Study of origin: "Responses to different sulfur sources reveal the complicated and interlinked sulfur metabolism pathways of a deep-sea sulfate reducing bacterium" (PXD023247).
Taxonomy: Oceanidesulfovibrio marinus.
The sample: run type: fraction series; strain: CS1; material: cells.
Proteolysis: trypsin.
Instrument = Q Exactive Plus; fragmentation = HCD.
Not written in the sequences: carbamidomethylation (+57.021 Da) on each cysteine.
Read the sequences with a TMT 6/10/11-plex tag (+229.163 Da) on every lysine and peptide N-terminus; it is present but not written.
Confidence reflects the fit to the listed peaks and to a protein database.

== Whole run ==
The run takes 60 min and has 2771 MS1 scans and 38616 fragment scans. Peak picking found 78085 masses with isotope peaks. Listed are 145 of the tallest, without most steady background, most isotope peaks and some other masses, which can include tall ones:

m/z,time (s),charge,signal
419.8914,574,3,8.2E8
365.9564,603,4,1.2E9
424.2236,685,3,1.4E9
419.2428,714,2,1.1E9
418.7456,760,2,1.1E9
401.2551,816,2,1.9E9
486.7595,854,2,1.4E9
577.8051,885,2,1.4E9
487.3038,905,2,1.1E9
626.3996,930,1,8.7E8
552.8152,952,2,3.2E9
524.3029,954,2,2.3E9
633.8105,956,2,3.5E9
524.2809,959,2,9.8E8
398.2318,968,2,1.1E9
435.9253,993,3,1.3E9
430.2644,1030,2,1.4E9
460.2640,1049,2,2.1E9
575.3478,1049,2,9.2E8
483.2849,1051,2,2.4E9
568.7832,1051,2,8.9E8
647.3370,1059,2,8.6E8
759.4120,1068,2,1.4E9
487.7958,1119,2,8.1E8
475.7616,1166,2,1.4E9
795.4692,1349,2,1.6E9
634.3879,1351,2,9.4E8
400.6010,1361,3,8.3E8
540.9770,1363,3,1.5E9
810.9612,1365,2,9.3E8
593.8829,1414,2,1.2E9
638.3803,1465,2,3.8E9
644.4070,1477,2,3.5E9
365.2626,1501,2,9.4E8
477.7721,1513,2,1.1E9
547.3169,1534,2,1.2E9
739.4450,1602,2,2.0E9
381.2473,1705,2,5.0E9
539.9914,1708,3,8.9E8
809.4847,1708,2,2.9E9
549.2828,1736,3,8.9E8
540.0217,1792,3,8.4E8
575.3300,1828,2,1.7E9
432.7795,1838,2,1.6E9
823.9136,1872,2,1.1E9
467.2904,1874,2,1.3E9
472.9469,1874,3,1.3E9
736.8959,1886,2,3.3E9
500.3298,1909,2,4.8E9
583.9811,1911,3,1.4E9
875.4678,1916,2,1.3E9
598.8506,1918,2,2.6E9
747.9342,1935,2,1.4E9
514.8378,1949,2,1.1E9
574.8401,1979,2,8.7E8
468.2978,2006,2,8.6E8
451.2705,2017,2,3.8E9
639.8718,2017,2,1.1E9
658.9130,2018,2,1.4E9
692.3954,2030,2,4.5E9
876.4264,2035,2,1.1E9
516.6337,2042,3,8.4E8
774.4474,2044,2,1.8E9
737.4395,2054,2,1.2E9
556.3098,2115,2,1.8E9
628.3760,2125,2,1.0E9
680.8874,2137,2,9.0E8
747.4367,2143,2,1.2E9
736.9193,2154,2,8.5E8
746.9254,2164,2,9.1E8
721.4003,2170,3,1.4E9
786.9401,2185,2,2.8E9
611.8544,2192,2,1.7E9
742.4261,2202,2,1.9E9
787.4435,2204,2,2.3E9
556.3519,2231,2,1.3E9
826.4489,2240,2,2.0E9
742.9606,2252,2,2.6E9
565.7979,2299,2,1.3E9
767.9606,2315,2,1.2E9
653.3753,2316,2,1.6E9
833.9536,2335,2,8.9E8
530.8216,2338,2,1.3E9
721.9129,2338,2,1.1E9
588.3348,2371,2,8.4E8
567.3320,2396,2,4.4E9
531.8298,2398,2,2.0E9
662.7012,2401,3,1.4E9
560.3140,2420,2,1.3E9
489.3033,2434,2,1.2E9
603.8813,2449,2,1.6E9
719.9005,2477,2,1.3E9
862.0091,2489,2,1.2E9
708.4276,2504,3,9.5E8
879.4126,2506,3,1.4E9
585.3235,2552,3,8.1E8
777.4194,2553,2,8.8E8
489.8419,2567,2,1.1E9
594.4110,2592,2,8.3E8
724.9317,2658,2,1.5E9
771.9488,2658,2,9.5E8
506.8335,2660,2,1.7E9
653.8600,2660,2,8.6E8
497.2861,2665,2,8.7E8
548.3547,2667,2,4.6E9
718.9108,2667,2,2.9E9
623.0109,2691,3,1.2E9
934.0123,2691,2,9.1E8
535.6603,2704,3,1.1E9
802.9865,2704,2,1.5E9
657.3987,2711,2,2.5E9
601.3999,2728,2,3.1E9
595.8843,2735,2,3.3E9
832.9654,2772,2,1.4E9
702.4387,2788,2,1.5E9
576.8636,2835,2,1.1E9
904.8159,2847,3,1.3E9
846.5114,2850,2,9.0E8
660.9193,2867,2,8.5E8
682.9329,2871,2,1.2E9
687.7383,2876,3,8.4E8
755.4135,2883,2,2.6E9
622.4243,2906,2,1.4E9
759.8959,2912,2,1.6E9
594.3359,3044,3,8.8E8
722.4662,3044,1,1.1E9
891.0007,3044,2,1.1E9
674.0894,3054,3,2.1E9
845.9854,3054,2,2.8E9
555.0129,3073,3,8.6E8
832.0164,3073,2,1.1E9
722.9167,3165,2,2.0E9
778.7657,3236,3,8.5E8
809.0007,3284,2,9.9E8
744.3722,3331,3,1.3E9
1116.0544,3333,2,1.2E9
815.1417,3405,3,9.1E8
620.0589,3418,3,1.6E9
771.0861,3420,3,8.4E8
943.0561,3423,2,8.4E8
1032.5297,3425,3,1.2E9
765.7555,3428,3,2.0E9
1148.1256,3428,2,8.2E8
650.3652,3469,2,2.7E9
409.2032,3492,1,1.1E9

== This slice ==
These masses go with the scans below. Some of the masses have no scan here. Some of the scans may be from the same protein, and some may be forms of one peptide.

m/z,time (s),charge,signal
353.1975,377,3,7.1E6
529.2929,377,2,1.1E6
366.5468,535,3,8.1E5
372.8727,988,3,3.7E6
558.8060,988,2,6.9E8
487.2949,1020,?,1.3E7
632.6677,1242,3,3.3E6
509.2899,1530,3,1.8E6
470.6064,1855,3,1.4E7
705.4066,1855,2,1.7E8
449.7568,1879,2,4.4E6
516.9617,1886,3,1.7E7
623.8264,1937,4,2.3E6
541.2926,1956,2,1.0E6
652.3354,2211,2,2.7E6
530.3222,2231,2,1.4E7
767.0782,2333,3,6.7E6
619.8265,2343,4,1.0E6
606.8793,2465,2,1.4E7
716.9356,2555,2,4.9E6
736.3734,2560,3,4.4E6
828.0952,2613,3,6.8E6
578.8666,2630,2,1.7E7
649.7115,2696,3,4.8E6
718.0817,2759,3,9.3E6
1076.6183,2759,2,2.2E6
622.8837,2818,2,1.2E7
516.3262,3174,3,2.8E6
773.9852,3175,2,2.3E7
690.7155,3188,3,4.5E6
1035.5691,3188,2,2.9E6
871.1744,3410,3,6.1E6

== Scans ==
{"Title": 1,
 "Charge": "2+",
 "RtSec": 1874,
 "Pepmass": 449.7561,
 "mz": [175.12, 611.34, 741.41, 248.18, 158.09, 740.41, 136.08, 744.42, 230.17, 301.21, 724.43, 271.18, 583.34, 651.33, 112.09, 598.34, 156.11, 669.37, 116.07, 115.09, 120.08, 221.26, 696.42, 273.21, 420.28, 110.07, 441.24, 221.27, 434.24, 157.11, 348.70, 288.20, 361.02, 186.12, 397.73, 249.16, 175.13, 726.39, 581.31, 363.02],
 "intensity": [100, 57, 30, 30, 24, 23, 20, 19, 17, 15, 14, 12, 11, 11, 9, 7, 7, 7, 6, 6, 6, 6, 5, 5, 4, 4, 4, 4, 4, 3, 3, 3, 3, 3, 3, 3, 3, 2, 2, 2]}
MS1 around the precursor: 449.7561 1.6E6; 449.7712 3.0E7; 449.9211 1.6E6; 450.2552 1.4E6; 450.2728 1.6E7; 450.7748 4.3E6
Peptide matches: unassigned

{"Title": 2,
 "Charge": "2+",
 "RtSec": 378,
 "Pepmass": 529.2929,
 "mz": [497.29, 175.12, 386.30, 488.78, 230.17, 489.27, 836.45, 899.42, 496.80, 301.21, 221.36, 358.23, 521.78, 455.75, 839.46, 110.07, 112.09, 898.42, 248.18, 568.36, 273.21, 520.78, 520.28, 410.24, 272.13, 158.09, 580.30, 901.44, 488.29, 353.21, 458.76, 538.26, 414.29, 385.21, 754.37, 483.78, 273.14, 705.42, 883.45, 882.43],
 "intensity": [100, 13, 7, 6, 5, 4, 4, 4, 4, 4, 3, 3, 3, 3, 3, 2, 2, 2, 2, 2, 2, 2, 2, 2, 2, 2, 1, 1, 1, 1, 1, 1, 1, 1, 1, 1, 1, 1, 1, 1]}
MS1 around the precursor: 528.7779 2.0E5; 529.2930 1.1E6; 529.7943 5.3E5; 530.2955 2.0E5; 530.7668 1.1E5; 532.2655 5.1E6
Peptide matches:
1. AIM(ox)AHNR | fairly high
From: Ferritin (DQK91_03035, A0A6P1ZJD0)
Fragment annotation: 497.29 -> parent-CH4SO++ | 175.12 -> y1 | 386.30 -> a2 | 230.17 -> tag ion | 301.21 -> b1 | 110.07 -> H immonium | 112.09 -> R-NH3 immonium | 568.36 -> b4-CH4SO | 273.21 -> a1 | 520.78 -> parent-NH3++ | 520.28 -> parent-H2O++ | 272.13 -> y2-NH3 | 158.09 -> y1-NH3 | 580.30 -> y5-CH4SO | 414.29 -> b2 | 385.21 -> b5++ | 705.42 -> b5-CH4SO

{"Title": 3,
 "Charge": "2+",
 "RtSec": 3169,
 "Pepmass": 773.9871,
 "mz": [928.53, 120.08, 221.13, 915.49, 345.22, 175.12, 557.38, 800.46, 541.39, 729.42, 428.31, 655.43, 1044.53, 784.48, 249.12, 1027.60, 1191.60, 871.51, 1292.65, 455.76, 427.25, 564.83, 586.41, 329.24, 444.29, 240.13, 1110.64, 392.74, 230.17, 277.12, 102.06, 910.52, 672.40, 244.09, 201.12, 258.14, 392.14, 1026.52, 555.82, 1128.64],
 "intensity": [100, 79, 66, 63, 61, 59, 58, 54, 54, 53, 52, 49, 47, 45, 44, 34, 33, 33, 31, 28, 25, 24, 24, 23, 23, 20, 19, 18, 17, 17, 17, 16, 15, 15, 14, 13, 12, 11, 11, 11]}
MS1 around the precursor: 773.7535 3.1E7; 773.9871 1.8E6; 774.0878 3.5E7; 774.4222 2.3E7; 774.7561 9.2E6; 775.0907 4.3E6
Peptide matches:
1. YILNIDPLK | low
From: Molybdopterin oxidoreductase (DQK91_01700, A0A6P1ZL42), if the peptide is right
Fragment annotation: 586.41 -> y3 | 230.17 -> tag ion
Another precursor seems to contribute: VVINESGVTFEDAGDLVGLR/3 at m/z 773.75, with 175.12 -> y1 | 345.22 -> y3 | 428.31 -> b2 | 444.29 -> y4 | 541.39 -> b3 | 557.38 -> y5 | 655.43 -> b4 | 672.40 -> y6 | 729.42 -> y7 | 784.48 -> b5 | 800.46 -> y8 | 871.51 -> b6 | 915.49 -> y9 | 928.53 -> b7 | 1027.60 -> b8 | 1044.53 -> y10 | 1128.64 -> b9 | 1191.60 -> y11 | 1292.65 -> y12

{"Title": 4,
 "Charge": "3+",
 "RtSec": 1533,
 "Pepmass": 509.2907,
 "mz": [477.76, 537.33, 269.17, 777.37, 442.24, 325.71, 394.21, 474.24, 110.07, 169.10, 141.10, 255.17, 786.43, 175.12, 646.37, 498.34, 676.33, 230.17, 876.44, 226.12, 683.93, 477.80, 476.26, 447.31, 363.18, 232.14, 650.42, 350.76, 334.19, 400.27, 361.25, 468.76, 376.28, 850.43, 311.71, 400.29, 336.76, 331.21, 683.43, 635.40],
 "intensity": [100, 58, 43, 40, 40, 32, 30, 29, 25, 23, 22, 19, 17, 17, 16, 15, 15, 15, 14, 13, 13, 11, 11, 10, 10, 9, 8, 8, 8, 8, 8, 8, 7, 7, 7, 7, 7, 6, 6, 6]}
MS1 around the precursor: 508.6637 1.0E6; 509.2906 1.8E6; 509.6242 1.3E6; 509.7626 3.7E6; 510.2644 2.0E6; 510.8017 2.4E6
Peptide matches:
1. IGHLVTSEEVGR | high
From: HAD family hydrolase (E8L03_15675, A0ABX6NI64)
Fragment annotation: 537.33 -> b3 | 269.17 -> b3++ | 777.37 -> y7 | 442.24 -> y4-H2O | 325.71 -> b4++ | 110.07 -> H immonium | 175.12 -> y1 | 676.33 -> y6 | 230.17 -> tag ion | 876.44 -> y8 | 232.14 -> y2 | 650.42 -> b4 | 400.27 -> b2 | 331.21 -> y3

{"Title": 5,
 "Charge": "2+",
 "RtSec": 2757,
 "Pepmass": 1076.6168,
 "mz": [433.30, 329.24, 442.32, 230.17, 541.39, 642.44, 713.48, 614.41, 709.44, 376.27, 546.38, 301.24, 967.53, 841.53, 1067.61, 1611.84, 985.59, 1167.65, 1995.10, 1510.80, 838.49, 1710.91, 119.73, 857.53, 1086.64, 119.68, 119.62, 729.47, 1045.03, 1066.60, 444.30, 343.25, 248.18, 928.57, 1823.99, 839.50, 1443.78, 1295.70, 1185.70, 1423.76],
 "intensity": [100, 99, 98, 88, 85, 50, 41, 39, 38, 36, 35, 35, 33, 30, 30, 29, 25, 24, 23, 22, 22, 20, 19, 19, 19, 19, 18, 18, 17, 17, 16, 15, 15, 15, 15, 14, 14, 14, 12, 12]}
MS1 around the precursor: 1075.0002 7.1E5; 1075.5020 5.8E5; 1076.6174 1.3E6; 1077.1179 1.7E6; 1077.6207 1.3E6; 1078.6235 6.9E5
Peptide matches:
1. VIVTSQQTVEEYIGK | high
From: Uncharacterized protein (DQK91_02315, A0A6P1ZLU3)
Fragment annotation: 433.30 -> y2 | 329.24 -> b1 | 442.32 -> b2 | 230.17 -> tag ion | 541.39 -> b3 | 642.44 -> b4 | 709.44 -> y4 | 376.27 -> y1 | 546.38 -> y3 | 301.24 -> a1 | 967.53 -> y6 | 1067.61 -> parent-H2O++ | 1611.84 -> y12 | 985.59 -> b7 | 1167.65 -> y8 | 1510.80 -> y11 | 838.49 -> y5 | 1710.91 -> y13 | 857.53 -> b6 | 1086.64 -> b8 | 729.47 -> b5 | 1066.60 -> y7 | 1823.99 -> y14 | 1443.78 -> b11 | 1295.70 -> y9 | 1185.70 -> b9 | 1423.76 -> y10

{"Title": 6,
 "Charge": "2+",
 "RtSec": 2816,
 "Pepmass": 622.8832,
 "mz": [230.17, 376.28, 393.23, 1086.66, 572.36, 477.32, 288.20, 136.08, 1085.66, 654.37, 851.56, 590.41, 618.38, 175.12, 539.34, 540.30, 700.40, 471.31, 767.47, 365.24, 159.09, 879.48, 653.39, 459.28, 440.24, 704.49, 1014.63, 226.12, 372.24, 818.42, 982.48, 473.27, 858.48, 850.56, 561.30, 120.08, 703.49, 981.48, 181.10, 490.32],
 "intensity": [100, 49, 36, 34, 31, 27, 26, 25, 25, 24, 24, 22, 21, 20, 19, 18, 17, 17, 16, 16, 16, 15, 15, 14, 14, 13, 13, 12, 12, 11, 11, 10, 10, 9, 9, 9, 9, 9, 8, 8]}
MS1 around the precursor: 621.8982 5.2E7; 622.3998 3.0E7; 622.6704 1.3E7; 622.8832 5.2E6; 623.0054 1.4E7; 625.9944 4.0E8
Peptide matches:
1. AAVPFIELR | fairly high
From: Futalosine hydrolase (mqnB, A0ABX6NFA2)
Fragment annotation: 230.17 -> tag ion | 288.20 -> y2 | 175.12 -> y1 | 471.31 -> b3 | 372.24 -> b2 | 120.08 -> F immonium

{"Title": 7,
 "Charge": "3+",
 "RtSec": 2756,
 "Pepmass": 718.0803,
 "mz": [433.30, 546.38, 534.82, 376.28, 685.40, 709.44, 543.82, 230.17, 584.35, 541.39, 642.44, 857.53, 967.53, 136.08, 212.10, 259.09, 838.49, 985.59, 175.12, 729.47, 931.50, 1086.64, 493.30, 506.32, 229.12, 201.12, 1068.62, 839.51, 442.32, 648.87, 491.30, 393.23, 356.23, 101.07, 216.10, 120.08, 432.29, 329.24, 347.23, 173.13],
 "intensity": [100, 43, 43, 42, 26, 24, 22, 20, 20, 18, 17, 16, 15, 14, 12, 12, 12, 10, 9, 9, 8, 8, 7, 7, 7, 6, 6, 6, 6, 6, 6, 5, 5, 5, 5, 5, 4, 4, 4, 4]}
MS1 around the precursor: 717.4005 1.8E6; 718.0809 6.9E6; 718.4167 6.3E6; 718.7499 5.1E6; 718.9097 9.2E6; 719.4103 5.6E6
The same neutral mass as scan 5, in a different charge state and at about the same time. Shared peaks include scan 5's b7, b8, y1, y2, y3, y4, y5 and y6.
Peptide matches:
1. VIVTSQQTVEEYIGK | high
From: Uncharacterized protein (DQK91_02315, A0A6P1ZLU3)
Fragment annotation: 433.30 -> y2 | 546.38 -> y3 | 376.28 -> y1 | 709.44 -> y4 | 230.17 -> tag ion | 541.39 -> b3 | 642.44 -> b4 | 857.53 -> b6 | 967.53 -> y6 | 136.08 -> Y immonium | 259.09 -> internal EE | 838.49 -> y5 | 985.59 -> b7 | 729.47 -> b5 | 1086.64 -> b8 | 229.12 -> internal VE | 201.12 -> internal VT | 1068.62 -> b8-H2O | 442.32 -> b2 | 101.07 -> Q immonium | 216.10 -> internal SQ | 329.24 -> b1 | 173.13 -> internal VT-CO

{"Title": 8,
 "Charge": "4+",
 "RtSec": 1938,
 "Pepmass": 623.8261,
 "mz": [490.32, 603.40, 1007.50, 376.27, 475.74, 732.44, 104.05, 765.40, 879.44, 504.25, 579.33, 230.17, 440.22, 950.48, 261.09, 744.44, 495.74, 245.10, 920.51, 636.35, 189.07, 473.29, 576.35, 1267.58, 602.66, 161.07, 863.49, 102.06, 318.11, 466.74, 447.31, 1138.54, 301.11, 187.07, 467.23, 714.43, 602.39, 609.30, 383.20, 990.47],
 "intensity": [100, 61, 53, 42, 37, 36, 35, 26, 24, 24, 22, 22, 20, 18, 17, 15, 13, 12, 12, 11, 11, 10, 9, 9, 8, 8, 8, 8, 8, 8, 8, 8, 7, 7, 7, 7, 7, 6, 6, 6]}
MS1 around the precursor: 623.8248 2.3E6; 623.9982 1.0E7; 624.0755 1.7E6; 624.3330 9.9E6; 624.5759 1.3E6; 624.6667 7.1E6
Peptide matches:
1. EVLNM(ox)GDNVSVTPM(ox)PAEAK | low
From: Uncharacterized protein (DQK91_02315, A0A6P1ZLU3), if the peptide is right
Fragment annotation: 376.27 -> y1 | 104.05 -> M immonium | 230.17 -> tag ion | 744.44 -> y5 | 576.35 -> y3 | 102.06 -> E immonium | 447.31 -> y2

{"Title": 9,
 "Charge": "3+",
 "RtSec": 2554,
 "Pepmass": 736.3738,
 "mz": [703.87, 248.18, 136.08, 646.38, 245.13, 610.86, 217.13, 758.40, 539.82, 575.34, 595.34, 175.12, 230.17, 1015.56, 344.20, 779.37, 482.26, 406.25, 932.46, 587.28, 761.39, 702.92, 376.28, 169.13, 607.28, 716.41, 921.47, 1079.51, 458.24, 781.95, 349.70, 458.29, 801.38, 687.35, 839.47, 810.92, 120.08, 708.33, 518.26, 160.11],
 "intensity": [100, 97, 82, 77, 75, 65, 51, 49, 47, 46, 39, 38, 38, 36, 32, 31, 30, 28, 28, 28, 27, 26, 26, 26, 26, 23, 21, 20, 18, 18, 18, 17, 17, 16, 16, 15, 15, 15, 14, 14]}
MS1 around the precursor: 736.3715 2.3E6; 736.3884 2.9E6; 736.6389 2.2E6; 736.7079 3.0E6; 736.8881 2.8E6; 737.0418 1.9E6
Peptide matches: no peptide assigned

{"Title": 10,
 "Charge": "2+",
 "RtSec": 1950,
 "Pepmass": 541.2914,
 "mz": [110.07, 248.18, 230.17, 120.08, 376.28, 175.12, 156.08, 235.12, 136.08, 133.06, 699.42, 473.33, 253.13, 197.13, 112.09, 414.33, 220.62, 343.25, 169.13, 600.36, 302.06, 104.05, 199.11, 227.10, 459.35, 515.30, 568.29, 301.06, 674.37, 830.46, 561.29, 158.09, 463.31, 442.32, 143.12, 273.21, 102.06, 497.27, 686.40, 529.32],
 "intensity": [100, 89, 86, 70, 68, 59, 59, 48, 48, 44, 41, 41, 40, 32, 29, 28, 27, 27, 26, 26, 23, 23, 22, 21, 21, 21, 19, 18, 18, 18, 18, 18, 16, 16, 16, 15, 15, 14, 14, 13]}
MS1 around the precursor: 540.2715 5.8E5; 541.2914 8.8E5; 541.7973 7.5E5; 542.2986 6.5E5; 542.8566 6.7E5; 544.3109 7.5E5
Peptide matches: unidentified

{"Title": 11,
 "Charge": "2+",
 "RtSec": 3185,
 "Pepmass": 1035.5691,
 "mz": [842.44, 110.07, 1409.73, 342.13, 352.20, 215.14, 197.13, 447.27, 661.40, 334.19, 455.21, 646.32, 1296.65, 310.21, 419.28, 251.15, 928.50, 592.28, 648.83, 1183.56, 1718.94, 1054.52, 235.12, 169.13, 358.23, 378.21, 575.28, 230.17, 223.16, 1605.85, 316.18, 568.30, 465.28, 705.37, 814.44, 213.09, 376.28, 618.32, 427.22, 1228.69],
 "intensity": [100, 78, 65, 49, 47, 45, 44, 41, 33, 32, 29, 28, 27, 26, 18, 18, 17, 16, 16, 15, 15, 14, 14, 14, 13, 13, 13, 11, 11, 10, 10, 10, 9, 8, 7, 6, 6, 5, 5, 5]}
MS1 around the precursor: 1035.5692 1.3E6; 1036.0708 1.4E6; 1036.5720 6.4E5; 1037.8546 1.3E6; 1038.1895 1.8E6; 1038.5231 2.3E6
Peptide matches:
1. QGCAPVPDELIPVIHPV | high
From: DUF309 domain-containing protein (DQK91_07330, A0A6P1ZM24)
Fragment annotation: 842.44 -> b6 | 110.07 -> H immonium | 1409.73 -> b11 | 342.13 -> internal PDE | 352.20 -> y3 | 215.14 -> y2 | 197.13 -> y2-H2O | 447.27 -> y4-H2O | 661.40 -> y6 | 334.19 -> y3-H2O | 455.21 -> internal PDEL | 646.32 -> b4 | 1296.65 -> b10 | 310.21 -> internal IPV | 251.15 -> internal IH | 928.50 -> b15++ | 1183.56 -> b9 | 1718.94 -> b14 | 1054.52 -> b8 | 235.12 -> internal HP | 358.23 -> b1 | 575.28 -> b3 | 230.17 -> tag ion | 223.16 -> internal IH-CO | 1605.85 -> b13 | 568.30 -> internal PDELI | 465.28 -> y4 | 814.44 -> a6 | 213.09 -> internal PD | 618.32 -> a4 | 1228.69 -> y11

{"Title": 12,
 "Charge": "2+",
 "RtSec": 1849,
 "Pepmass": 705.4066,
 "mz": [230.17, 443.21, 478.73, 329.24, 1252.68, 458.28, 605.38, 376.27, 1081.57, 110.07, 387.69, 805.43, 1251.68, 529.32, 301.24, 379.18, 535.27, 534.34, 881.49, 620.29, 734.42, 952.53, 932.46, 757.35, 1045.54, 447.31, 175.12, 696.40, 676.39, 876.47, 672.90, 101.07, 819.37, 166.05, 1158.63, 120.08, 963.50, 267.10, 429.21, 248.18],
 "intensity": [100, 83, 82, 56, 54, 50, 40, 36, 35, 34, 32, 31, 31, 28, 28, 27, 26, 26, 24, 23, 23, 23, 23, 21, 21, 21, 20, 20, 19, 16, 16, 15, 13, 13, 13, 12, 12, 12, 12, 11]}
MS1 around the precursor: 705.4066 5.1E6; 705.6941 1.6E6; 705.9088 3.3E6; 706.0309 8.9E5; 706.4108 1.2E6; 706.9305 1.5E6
Peptide matches:
1. VEAFEASAK | high
From: Uncharacterized protein (DQK91_02315, A0A6P1ZLU3)
Fragment annotation: 230.17 -> tag ion | 329.24 -> b1 | 458.28 -> b2 | 605.38 -> y4 | 376.27 -> y1 | 1081.57 -> y8 | 805.43 -> b5 | 529.32 -> b3 | 301.24 -> a1 | 534.34 -> y3 | 881.49 -> y6 | 734.42 -> y5 | 952.53 -> y7 | 447.31 -> y2 | 696.40 -> parent-H2O++ | 676.39 -> b4 | 876.47 -> b6 | 120.08 -> F immonium | 963.50 -> b7
Another precursor seems to contribute: CTEHQALLLENQSWR/3 at m/z 705.36, with 175.12 -> y1 | 620.29 -> b3 | 757.35 -> b4 | 819.37 -> y6 | 932.46 -> y7 | 1045.54 -> y8 | 1158.63 -> y9

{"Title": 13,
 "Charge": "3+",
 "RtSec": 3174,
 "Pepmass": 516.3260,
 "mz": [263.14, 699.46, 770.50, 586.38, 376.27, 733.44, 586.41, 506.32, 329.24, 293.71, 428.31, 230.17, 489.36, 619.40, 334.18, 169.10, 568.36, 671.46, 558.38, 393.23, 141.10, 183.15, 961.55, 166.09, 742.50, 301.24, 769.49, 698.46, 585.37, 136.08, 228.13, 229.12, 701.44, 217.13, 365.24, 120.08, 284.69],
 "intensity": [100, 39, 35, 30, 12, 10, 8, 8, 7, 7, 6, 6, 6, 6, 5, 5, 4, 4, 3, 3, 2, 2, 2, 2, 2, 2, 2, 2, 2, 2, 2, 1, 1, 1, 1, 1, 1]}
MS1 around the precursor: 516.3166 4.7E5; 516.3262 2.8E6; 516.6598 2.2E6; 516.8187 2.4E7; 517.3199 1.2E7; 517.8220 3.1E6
Peptide matches:
1. YILNIDPLK | high
From: Molybdopterin oxidoreductase (DQK91_01700, A0A6P1ZL42)
Fragment annotation: 376.27 -> y1 | 733.44 -> b4 | 586.41 -> y3 | 506.32 -> b2 | 293.71 -> y3++ | 230.17 -> tag ion | 489.36 -> y2 | 619.40 -> b3 | 393.23 -> b1 | 961.55 -> b6 | 136.08 -> Y immonium | 701.44 -> y4 | 365.24 -> a1

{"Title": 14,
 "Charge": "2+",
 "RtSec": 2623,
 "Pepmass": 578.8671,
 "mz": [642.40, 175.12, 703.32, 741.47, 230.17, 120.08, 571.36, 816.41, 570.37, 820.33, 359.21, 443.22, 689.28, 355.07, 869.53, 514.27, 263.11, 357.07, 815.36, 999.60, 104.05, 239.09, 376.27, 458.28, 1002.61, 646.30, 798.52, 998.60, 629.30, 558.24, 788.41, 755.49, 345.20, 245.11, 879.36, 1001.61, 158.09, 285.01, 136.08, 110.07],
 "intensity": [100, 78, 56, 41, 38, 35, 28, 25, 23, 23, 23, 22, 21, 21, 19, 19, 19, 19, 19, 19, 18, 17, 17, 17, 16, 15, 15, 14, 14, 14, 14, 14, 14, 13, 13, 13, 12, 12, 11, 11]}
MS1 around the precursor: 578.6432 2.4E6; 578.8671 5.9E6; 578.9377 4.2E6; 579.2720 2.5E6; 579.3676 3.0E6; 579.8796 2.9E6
Peptide matches:
1. ELGLLNIR | high
From: DNA 3'-5' helicase (DQK91_12975, A0A6P1ZIV5)
Fragment annotation: 642.40 -> b4 | 175.12 -> y1 | 230.17 -> tag ion | 359.21 -> b1 | 869.53 -> b6 | 798.52 -> y7 | 755.49 -> b5 | 158.09 -> y1-NH3

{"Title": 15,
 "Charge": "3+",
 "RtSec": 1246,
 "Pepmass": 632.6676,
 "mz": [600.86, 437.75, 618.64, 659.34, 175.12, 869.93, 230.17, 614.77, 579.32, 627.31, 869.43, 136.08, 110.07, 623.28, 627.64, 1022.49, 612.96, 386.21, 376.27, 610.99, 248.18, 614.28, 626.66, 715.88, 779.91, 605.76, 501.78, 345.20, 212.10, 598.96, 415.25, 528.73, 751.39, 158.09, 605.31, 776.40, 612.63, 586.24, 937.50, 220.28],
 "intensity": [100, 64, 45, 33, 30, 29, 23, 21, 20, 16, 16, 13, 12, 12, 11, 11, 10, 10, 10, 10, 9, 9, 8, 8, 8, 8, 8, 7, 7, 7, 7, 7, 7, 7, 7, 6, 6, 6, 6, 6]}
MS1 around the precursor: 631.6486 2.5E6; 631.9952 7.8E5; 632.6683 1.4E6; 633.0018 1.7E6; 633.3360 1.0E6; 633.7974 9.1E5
Peptide matches:
1. DKGDQAEDLAGYR | high
From: Transcriptional regulator (DQK91_02595, A0A6P1ZN94)
Fragment annotation: 437.75 -> b4++ | 659.34 -> b8++ | 175.12 -> y1 | 230.17 -> tag ion | 579.32 -> y5 | 136.08 -> Y immonium | 1022.49 -> y9 | 626.66 -> parent-H2O+++ | 715.88 -> b9++ | 779.91 -> b11++ | 501.78 -> b5++ | 345.20 -> b1 | 751.39 -> b10++ | 158.09 -> y1-NH3 | 776.40 -> y12++

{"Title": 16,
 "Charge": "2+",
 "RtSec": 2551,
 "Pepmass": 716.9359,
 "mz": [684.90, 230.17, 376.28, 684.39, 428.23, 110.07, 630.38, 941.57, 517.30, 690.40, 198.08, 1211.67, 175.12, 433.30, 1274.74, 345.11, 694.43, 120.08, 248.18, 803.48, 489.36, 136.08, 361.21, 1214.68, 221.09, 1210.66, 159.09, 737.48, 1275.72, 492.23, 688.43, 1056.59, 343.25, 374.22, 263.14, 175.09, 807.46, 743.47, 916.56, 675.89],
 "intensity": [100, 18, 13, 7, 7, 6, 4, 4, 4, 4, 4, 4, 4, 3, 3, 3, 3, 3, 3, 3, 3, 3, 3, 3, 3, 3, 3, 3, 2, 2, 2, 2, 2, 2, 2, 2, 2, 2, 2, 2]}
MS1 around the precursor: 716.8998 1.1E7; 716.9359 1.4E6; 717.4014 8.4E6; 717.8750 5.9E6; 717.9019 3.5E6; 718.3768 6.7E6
Peptide matches:
1. MGVLLGAEGK | high
From: ABC transporter substrate-binding protein (E8L03_07745, A0ABX6NGJ1)
Fragment annotation: 230.17 -> tag ion | 376.28 -> y1 | 630.38 -> b4 | 517.30 -> b3 | 690.40 -> y5 | 433.30 -> y2 | 803.48 -> y6 | 361.21 -> b1 | 743.47 -> b5 | 916.56 -> y7

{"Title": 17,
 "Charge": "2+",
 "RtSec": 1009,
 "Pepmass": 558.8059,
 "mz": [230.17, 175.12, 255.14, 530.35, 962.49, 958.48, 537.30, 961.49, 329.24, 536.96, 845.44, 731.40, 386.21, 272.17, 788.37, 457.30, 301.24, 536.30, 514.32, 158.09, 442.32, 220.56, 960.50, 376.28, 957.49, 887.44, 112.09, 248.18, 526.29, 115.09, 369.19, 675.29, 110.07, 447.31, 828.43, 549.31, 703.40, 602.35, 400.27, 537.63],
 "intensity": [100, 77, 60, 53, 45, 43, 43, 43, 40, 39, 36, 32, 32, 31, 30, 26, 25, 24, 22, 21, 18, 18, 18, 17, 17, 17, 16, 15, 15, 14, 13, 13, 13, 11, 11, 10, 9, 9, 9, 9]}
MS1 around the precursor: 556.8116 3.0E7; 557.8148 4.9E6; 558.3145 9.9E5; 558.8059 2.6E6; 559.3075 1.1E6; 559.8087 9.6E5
Peptide matches:
1. VICENPR | high
From: Large ribosomal subunit protein bL36 (rpmJ, A0A6P1ZE56)
Fragment annotation: 230.17 -> tag ion | 175.12 -> y1 | 255.14 -> y2-NH3 | 329.24 -> b1 | 845.44 -> b5 | 731.40 -> b4 | 386.21 -> y3 | 272.17 -> y2 | 788.37 -> y6 | 301.24 -> a1 | 158.09 -> y1-NH3 | 442.32 -> b2 | 112.09 -> R-NH3 immonium | 369.19 -> y3-NH3 | 675.29 -> y5 | 703.40 -> a4 | 602.35 -> b3

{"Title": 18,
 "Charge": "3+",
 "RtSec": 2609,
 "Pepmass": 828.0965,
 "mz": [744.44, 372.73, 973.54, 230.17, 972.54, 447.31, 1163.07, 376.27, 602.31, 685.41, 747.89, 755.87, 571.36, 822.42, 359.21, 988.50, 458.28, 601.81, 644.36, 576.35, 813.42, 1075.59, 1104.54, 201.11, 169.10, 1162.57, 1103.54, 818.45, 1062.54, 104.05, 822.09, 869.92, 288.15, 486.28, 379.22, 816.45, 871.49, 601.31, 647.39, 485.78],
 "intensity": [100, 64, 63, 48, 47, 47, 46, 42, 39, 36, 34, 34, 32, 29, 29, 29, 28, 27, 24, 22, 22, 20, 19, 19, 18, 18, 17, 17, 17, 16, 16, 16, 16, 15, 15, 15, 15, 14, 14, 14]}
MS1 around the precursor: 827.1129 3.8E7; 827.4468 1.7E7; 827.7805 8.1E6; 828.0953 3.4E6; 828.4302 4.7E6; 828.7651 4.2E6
Peptide matches: no reliable match

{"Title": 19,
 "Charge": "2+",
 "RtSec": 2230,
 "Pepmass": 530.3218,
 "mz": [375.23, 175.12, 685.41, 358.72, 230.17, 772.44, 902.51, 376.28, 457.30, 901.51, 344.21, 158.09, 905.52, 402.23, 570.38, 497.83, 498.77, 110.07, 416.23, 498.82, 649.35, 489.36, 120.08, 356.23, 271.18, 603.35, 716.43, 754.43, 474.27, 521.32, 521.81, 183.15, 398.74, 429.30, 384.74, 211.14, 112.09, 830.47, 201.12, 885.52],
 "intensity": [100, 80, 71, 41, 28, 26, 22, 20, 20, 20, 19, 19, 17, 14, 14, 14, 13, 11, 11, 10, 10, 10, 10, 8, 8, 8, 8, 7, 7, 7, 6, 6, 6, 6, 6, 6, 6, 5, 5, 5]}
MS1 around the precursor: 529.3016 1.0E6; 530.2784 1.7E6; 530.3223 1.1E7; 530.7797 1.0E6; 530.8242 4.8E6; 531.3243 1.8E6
Peptide matches:
1. NILDSLR | high
From: histidine kinase (E8L03_00315, A0ABX6NB41)
Fragment annotation: 375.23 -> y3 | 175.12 -> y1 | 685.41 -> b4 | 358.72 -> y6++ | 230.17 -> tag ion | 772.44 -> b5 | 457.30 -> b2 | 344.21 -> b1 | 158.09 -> y1-NH3 | 570.38 -> b3 | 271.18 -> y2-NH3 | 603.35 -> y5 | 716.43 -> y6 | 754.43 -> b5-H2O | 521.32 -> parent-H2O++ | 521.81 -> parent-NH3++ | 429.30 -> a2 | 112.09 -> R-NH3 immonium | 201.12 -> internal SL | 885.52 -> b6

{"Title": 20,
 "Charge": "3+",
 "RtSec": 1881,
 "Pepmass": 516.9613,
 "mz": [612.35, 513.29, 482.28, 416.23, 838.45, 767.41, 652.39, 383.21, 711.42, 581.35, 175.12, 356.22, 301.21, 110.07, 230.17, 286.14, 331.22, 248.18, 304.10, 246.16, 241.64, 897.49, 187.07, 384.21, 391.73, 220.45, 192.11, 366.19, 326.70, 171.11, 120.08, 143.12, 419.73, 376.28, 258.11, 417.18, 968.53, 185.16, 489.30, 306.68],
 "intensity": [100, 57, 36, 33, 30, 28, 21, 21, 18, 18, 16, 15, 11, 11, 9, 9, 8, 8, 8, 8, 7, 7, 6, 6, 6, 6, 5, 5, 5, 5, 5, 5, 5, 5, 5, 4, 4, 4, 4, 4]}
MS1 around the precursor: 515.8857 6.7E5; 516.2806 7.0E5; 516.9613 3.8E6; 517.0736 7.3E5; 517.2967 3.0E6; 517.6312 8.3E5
Peptide matches:
1. APDVVADAVVHAR | high
From: HAD family hydrolase (E8L03_15675, A0ABX6NI64)
Fragment annotation: 612.35 -> b4 | 513.29 -> b3 | 482.28 -> y4 | 838.45 -> y8 | 767.41 -> y7 | 652.39 -> y6 | 383.21 -> y3 | 711.42 -> b5 | 581.35 -> y5 | 175.12 -> y1 | 301.21 -> b1 | 110.07 -> H immonium | 230.17 -> tag ion | 286.14 -> internal VAD | 246.16 -> y2 | 241.64 -> y4++ | 897.49 -> b7 | 187.07 -> internal AD | 384.21 -> y7++ | 192.11 -> y3++ | 366.19 -> y3-NH3 | 326.70 -> y6++ | 171.11 -> internal VA | 143.12 -> internal VA-CO | 419.73 -> y8++ | 258.11 -> internal ADA | 968.53 -> b8

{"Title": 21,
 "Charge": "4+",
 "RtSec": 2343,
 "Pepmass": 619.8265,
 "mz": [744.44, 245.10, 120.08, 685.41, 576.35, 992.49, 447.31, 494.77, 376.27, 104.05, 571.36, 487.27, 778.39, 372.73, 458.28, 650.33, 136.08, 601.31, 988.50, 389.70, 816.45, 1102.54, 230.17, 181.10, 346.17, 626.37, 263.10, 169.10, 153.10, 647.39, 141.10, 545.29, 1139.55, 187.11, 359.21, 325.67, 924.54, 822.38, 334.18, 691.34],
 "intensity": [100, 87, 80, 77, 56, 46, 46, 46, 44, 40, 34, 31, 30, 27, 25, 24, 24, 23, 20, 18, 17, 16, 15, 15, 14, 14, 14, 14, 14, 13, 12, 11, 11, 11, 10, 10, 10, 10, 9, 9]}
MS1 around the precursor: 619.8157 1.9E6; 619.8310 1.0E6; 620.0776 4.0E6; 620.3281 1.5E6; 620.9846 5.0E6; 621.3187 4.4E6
Peptide matches:
1. EVLNMGDNVSVTPM(ox)PAEAK | high
From: Uncharacterized protein (DQK91_02315, A0A6P1ZLU3)
Fragment annotation: 744.44 -> y5 | 245.10 -> internal PM(ox) | 685.41 -> b4 | 576.35 -> y3 | 447.31 -> y2 | 494.77 -> y7++ | 376.27 -> y1 | 104.05 -> M immonium | 571.36 -> b3 | 372.73 -> y5++ | 458.28 -> b2 | 988.50 -> b7 | 816.45 -> b5 | 1102.54 -> b8 | 230.17 -> tag ion | 169.10 -> internal PA | 647.39 -> y4 | 141.10 -> internal PA-CO | 545.29 -> y8++ | 187.11 -> internal VS | 359.21 -> b1 | 924.54 -> y7-CH4SO

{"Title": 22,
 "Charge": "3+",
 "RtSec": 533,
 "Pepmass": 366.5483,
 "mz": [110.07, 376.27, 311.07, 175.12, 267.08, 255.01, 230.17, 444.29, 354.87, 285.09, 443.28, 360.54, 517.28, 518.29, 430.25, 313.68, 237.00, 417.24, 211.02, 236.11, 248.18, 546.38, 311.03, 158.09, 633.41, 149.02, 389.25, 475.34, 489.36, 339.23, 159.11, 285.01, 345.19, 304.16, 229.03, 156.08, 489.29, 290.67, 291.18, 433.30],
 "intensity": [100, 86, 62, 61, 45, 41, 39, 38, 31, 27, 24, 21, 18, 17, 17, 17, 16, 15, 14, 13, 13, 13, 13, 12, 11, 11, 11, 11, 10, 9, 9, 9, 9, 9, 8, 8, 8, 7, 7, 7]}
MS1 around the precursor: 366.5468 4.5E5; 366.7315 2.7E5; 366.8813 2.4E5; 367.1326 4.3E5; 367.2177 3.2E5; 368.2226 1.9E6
Peptide matches:
1. AESHGLVR | medium
From: DNA 3'-5' helicase (DQK91_12975, A0A6P1ZIV5), if the peptide is right
Fragment annotation: 110.07 -> H immonium | 175.12 -> y1 | 230.17 -> tag ion | 444.29 -> y4 | 360.54 -> parent-H2O+++ | 517.28 -> b3 | 430.25 -> b2 | 158.09 -> y1-NH3 | 489.29 -> a3 | 291.18 -> y5++

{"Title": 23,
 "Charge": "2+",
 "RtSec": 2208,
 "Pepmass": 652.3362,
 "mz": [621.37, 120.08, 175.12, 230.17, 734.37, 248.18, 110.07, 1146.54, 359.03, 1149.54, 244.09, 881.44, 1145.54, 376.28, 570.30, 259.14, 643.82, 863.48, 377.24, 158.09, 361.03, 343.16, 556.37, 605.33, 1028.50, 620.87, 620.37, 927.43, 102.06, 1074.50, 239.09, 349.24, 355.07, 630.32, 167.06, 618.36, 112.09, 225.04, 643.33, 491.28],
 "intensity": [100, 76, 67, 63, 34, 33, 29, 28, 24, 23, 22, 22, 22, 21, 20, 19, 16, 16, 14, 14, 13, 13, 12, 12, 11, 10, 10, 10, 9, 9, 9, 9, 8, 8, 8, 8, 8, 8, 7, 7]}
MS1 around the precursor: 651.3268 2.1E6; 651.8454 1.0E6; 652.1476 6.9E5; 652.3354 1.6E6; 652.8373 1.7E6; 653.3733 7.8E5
Peptide matches:
1. FNNEFFTR | high
From: DNA 3'-5' helicase (DQK91_12975, A0A6P1ZIV5)
Fragment annotation: 120.08 -> F immonium | 175.12 -> y1 | 230.17 -> tag ion | 734.37 -> b4 | 881.44 -> b5 | 570.30 -> y4 | 259.14 -> y2-NH3 | 643.82 -> parent-NH3++ | 377.24 -> b1 | 158.09 -> y1-NH3 | 605.33 -> b3 | 1028.50 -> b6 | 927.43 -> y7 | 102.06 -> E immonium | 349.24 -> a1 | 112.09 -> R-NH3 immonium | 643.33 -> parent-H2O++ | 491.28 -> b2

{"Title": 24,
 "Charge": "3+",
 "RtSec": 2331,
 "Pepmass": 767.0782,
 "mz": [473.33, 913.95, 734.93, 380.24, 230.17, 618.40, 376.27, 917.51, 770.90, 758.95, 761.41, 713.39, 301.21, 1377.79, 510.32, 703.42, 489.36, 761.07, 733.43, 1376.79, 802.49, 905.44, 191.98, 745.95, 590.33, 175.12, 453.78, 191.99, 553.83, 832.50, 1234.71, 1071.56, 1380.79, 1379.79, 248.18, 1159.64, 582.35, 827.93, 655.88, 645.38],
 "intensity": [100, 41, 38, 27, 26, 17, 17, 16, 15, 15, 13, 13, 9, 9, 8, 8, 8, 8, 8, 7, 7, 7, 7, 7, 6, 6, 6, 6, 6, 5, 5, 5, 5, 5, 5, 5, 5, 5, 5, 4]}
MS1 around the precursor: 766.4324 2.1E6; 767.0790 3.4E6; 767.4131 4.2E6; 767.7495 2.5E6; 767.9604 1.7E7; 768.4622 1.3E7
Peptide matches:
1. GKDFLSGFDDNGDPK | high
From: DUF2207 domain-containing protein (DQK91_17735, A0A6P1ZFX4)
Fragment annotation: 473.33 -> y2 | 913.95 -> b13++ | 380.24 -> b3++ | 230.17 -> tag ion | 376.27 -> y1 | 770.90 -> b10++ | 761.41 -> parent-NH3+++ | 713.39 -> b9++ | 510.32 -> b5++ | 761.07 -> parent-H2O+++ | 905.44 -> b13-NH3++ | 453.78 -> b4++ | 553.83 -> b6++ | 582.35 -> b7++ | 827.93 -> b11++ | 655.88 -> b8++ | 645.38 -> y4
Another precursor seems to contribute: ASTTLVDELK/2 at m/z 767.96, with 489.36 -> y2 | 590.33 -> b4 | 618.40 -> y3 | 703.42 -> b5 | 733.43 -> y4 | 802.49 -> b6 | 832.50 -> y5 | 917.51 -> b7 | 1159.64 -> b9 | 1234.71 -> y9

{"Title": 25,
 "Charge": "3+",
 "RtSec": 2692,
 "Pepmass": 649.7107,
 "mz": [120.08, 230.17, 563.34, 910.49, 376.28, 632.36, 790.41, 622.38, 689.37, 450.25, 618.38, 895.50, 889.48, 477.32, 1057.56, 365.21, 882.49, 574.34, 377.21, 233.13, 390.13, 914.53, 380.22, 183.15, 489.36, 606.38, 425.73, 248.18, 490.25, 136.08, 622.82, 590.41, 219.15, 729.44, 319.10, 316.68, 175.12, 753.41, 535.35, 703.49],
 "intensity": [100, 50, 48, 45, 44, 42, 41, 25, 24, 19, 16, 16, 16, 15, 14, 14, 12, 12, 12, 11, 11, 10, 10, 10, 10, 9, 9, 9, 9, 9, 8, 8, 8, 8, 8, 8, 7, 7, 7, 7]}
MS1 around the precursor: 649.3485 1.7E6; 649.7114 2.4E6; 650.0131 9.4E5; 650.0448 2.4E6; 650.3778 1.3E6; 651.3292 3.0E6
Peptide matches:
1. MELRPGAMELLTK | high
From: HAD family hydrolase (E8L03_15675, A0ABX6NI64)
Fragment annotation: 230.17 -> tag ion | 376.28 -> y1 | 895.50 -> b6-H2O | 477.32 -> y2 | 380.22 -> b4++ | 490.25 -> b2 | 622.82 -> b9++ | 590.41 -> y3 | 729.44 -> y11++ | 703.49 -> y4

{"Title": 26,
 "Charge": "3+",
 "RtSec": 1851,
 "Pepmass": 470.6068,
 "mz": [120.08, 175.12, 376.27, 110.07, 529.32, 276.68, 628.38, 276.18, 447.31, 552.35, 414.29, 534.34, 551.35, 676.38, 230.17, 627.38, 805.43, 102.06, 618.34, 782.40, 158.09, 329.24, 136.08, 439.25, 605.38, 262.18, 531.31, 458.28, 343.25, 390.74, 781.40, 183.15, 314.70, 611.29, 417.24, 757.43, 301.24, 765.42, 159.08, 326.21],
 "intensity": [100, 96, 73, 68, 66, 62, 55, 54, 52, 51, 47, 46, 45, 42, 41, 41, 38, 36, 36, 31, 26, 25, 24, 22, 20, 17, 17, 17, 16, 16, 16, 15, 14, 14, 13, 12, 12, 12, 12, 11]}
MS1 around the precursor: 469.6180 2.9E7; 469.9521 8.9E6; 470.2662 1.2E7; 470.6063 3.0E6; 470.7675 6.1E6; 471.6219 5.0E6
Same neutral mass as scan 12, at another charge and at about the same time. Recurring here: scan 12's b2, b3, b4, b5, y1, y2, y3 and y4.
Peptide matches:
1. VEAFEASAK | high
From: Uncharacterized protein (DQK91_02315, A0A6P1ZLU3)
Fragment annotation: 120.08 -> F immonium | 376.27 -> y1 | 529.32 -> b3 | 447.31 -> y2 | 534.34 -> y3 | 676.38 -> b4 | 230.17 -> tag ion | 805.43 -> b5 | 102.06 -> E immonium | 329.24 -> b1 | 605.38 -> y4 | 458.28 -> b2 | 301.24 -> a1

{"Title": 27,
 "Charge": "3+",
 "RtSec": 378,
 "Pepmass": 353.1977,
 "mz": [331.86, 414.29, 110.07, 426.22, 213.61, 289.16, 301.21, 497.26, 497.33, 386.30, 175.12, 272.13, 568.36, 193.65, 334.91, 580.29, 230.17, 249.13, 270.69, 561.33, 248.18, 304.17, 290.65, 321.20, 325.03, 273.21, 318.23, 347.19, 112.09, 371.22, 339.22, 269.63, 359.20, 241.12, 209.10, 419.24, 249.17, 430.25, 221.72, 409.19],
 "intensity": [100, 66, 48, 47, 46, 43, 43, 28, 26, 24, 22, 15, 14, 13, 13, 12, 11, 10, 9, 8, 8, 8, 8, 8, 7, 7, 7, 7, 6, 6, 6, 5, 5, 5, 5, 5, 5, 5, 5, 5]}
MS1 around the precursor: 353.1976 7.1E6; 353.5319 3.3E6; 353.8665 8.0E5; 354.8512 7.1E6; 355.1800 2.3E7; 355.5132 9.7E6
The same neutral mass as scan 2, in a different charge state and at about the same time. Recurring here: scan 2's b1, b2 and y1.
Peptide matches:
1. AIM(ox)AHNR | high
From: Ferritin (DQK91_03035, A0A6P1ZJD0)
Fragment annotation: 331.86 -> parent-CH4SO+++ | 414.29 -> b2 | 110.07 -> H immonium | 426.22 -> y3 | 213.61 -> y3++ | 289.16 -> y2 | 301.21 -> b1 | 497.26 -> y4 | 497.33 -> b3-CH4SO | 386.30 -> a2 | 175.12 -> y1 | 272.13 -> y2-NH3 | 568.36 -> b4-CH4SO | 580.29 -> y5-CH4SO | 230.17 -> tag ion | 249.13 -> y4++ | 561.33 -> b3 | 273.21 -> a1 | 347.19 -> parent-H2O+++ | 112.09 -> R-NH3 immonium | 209.10 -> internal AH | 409.19 -> y3-NH3

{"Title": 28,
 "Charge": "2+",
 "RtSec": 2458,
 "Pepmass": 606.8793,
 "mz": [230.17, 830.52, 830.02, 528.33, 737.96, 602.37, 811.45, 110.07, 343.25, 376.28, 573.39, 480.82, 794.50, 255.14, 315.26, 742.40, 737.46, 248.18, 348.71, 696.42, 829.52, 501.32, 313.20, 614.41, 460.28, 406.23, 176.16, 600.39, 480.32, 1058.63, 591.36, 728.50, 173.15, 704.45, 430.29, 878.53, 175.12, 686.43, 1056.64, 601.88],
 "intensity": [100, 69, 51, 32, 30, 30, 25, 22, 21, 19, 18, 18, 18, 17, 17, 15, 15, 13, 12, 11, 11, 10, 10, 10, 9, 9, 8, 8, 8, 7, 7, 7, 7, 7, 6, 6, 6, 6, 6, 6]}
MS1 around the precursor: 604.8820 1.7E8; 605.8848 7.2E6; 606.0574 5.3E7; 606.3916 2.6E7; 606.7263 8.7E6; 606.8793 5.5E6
Peptide matches:
1. TLELLAAPR | fairly high
From: HAD family hydrolase (E8L03_15675, A0ABX6NI64)
Fragment annotation: 230.17 -> tag ion | 255.14 -> y2-NH3 | 175.12 -> y1 | 686.43 -> b4

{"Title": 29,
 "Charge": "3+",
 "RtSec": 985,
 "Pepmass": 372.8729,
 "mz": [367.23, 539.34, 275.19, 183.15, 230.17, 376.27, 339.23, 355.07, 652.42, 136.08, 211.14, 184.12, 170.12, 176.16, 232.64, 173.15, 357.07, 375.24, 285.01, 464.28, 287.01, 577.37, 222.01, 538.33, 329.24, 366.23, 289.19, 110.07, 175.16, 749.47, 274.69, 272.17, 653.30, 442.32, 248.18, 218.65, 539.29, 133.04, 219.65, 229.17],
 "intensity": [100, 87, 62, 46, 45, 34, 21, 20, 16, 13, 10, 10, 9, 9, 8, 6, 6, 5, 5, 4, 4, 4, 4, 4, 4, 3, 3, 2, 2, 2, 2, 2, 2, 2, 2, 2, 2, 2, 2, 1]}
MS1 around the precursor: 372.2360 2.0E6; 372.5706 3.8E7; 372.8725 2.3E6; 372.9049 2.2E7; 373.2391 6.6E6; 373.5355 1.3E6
Same neutral mass as scan 17, at another charge and at about the same time. Recurring here: that scan's b1, b2 and y2.
Peptide matches:
1. VICENPR | fairly high
From: Large ribosomal subunit protein bL36 (rpmJ, A0A6P1ZE56)
Fragment annotation: 230.17 -> tag ion | 329.24 -> b1 | 272.17 -> y2 | 442.32 -> b2 | 133.04 -> C(cam) immonium

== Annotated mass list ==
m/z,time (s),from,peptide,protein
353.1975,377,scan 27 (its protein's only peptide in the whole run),AIM(ox)AHNR,Ferritin (A0A6P1ZJD0) (rests on one peptide)
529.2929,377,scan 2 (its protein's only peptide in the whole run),AIM(ox)AHNR,Ferritin (A0A6P1ZJD0) (rests on one peptide)
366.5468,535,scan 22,AESHGLVR (uncertain),"DNA 3'-5' helicase (A0A6P1ZIV5), if the peptide is right"
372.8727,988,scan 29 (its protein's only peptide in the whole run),VICENPR,rpmJ (rests on one peptide)
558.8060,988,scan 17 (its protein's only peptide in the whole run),VICENPR,rpmJ (rests on one peptide)
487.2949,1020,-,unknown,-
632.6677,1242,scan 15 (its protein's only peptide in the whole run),DKGDQAEDLAGYR,Transcriptional regulator (A0A6P1ZN94) (rests on one peptide)
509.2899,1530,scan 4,IGHLVTSEEVGR,HAD family hydrolase (A0ABX6NI64)
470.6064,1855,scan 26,VEAFEASAK,Uncharacterized protein (A0A6P1ZLU3)
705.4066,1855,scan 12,VEAFEASAK,Uncharacterized protein (A0A6P1ZLU3)
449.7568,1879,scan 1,unknown,-
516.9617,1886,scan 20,APDVVADAVVHAR,HAD family hydrolase (A0ABX6NI64)
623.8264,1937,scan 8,EVLNM(ox)GDNVSVTPM(ox)PAEAK (uncertain),"Uncharacterized protein (A0A6P1ZLU3), if the peptide is right"
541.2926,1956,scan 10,unknown,-
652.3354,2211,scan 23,FNNEFFTR,DNA 3'-5' helicase (A0A6P1ZIV5)
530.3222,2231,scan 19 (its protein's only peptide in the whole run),NILDSLR,histidine kinase (A0ABX6NB41) (rests on one peptide)
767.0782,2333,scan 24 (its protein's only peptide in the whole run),GKDFLSGFDDNGDPK,DUF2207 domain-containing protein (A0A6P1ZFX4) (rests on one peptide)
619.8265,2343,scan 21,EVLNMGDNVSVTPM(ox)PAEAK,Uncharacterized protein (A0A6P1ZLU3)
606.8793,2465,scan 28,TLELLAAPR,HAD family hydrolase (A0ABX6NI64)
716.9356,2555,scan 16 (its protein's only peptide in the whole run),MGVLLGAEGK,ABC transporter substrate-binding protein (A0ABX6NGJ1) (rests on one peptide)
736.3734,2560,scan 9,unknown,-
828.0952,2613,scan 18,unknown,-
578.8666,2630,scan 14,ELGLLNIR,DNA 3'-5' helicase (A0A6P1ZIV5)
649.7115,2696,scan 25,MELRPGAMELLTK,HAD family hydrolase (A0ABX6NI64)
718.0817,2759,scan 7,VIVTSQQTVEEYIGK,Uncharacterized protein (A0A6P1ZLU3)
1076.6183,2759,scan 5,VIVTSQQTVEEYIGK,Uncharacterized protein (A0A6P1ZLU3)
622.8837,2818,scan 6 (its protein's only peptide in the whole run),AAVPFIELR,mqnB (rests on one peptide)
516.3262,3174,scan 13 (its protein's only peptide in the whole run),YILNIDPLK,Molybdopterin oxidoreductase (A0A6P1ZL42) (rests on one peptide)
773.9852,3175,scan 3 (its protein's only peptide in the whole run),YILNIDPLK (uncertain),"Molybdopterin oxidoreductase (A0A6P1ZL42), if the peptide is right (rests on one peptide)"
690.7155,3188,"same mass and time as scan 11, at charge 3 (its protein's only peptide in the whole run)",QGCAPVPDELIPVIHPV,DUF309 domain-containing protein (A0A6P1ZM24) (rests on one peptide)
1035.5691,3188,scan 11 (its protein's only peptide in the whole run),QGCAPVPDELIPVIHPV,DUF309 domain-containing protein (A0A6P1ZM24) (rests on one peptide)
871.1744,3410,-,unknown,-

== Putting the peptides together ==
- Scans 4, 20, 25 and 28: 4 peptides of HAD family hydrolase (E8L03_15675, A0ABX6NI64). These scans cover residues 70-82, 105-113, 132-144 and 174-185 of its 261 residues.
- Scans 5, 7, 12, 21 and 26: 3 peptides of Uncharacterized protein (DQK91_02315, A0A6P1ZLU3). These scans cover residues 71-89, 141-149 and 155-169 of its 227 residues. Scan 8 may belong here too.
- Scans 14 and 23: 2 peptides of DNA 3'-5' helicase (DQK91_12975, A0A6P1ZIV5). These scans cover residues 105-112 and 459-466 of its 1079 residues. Scan 22 may belong here too.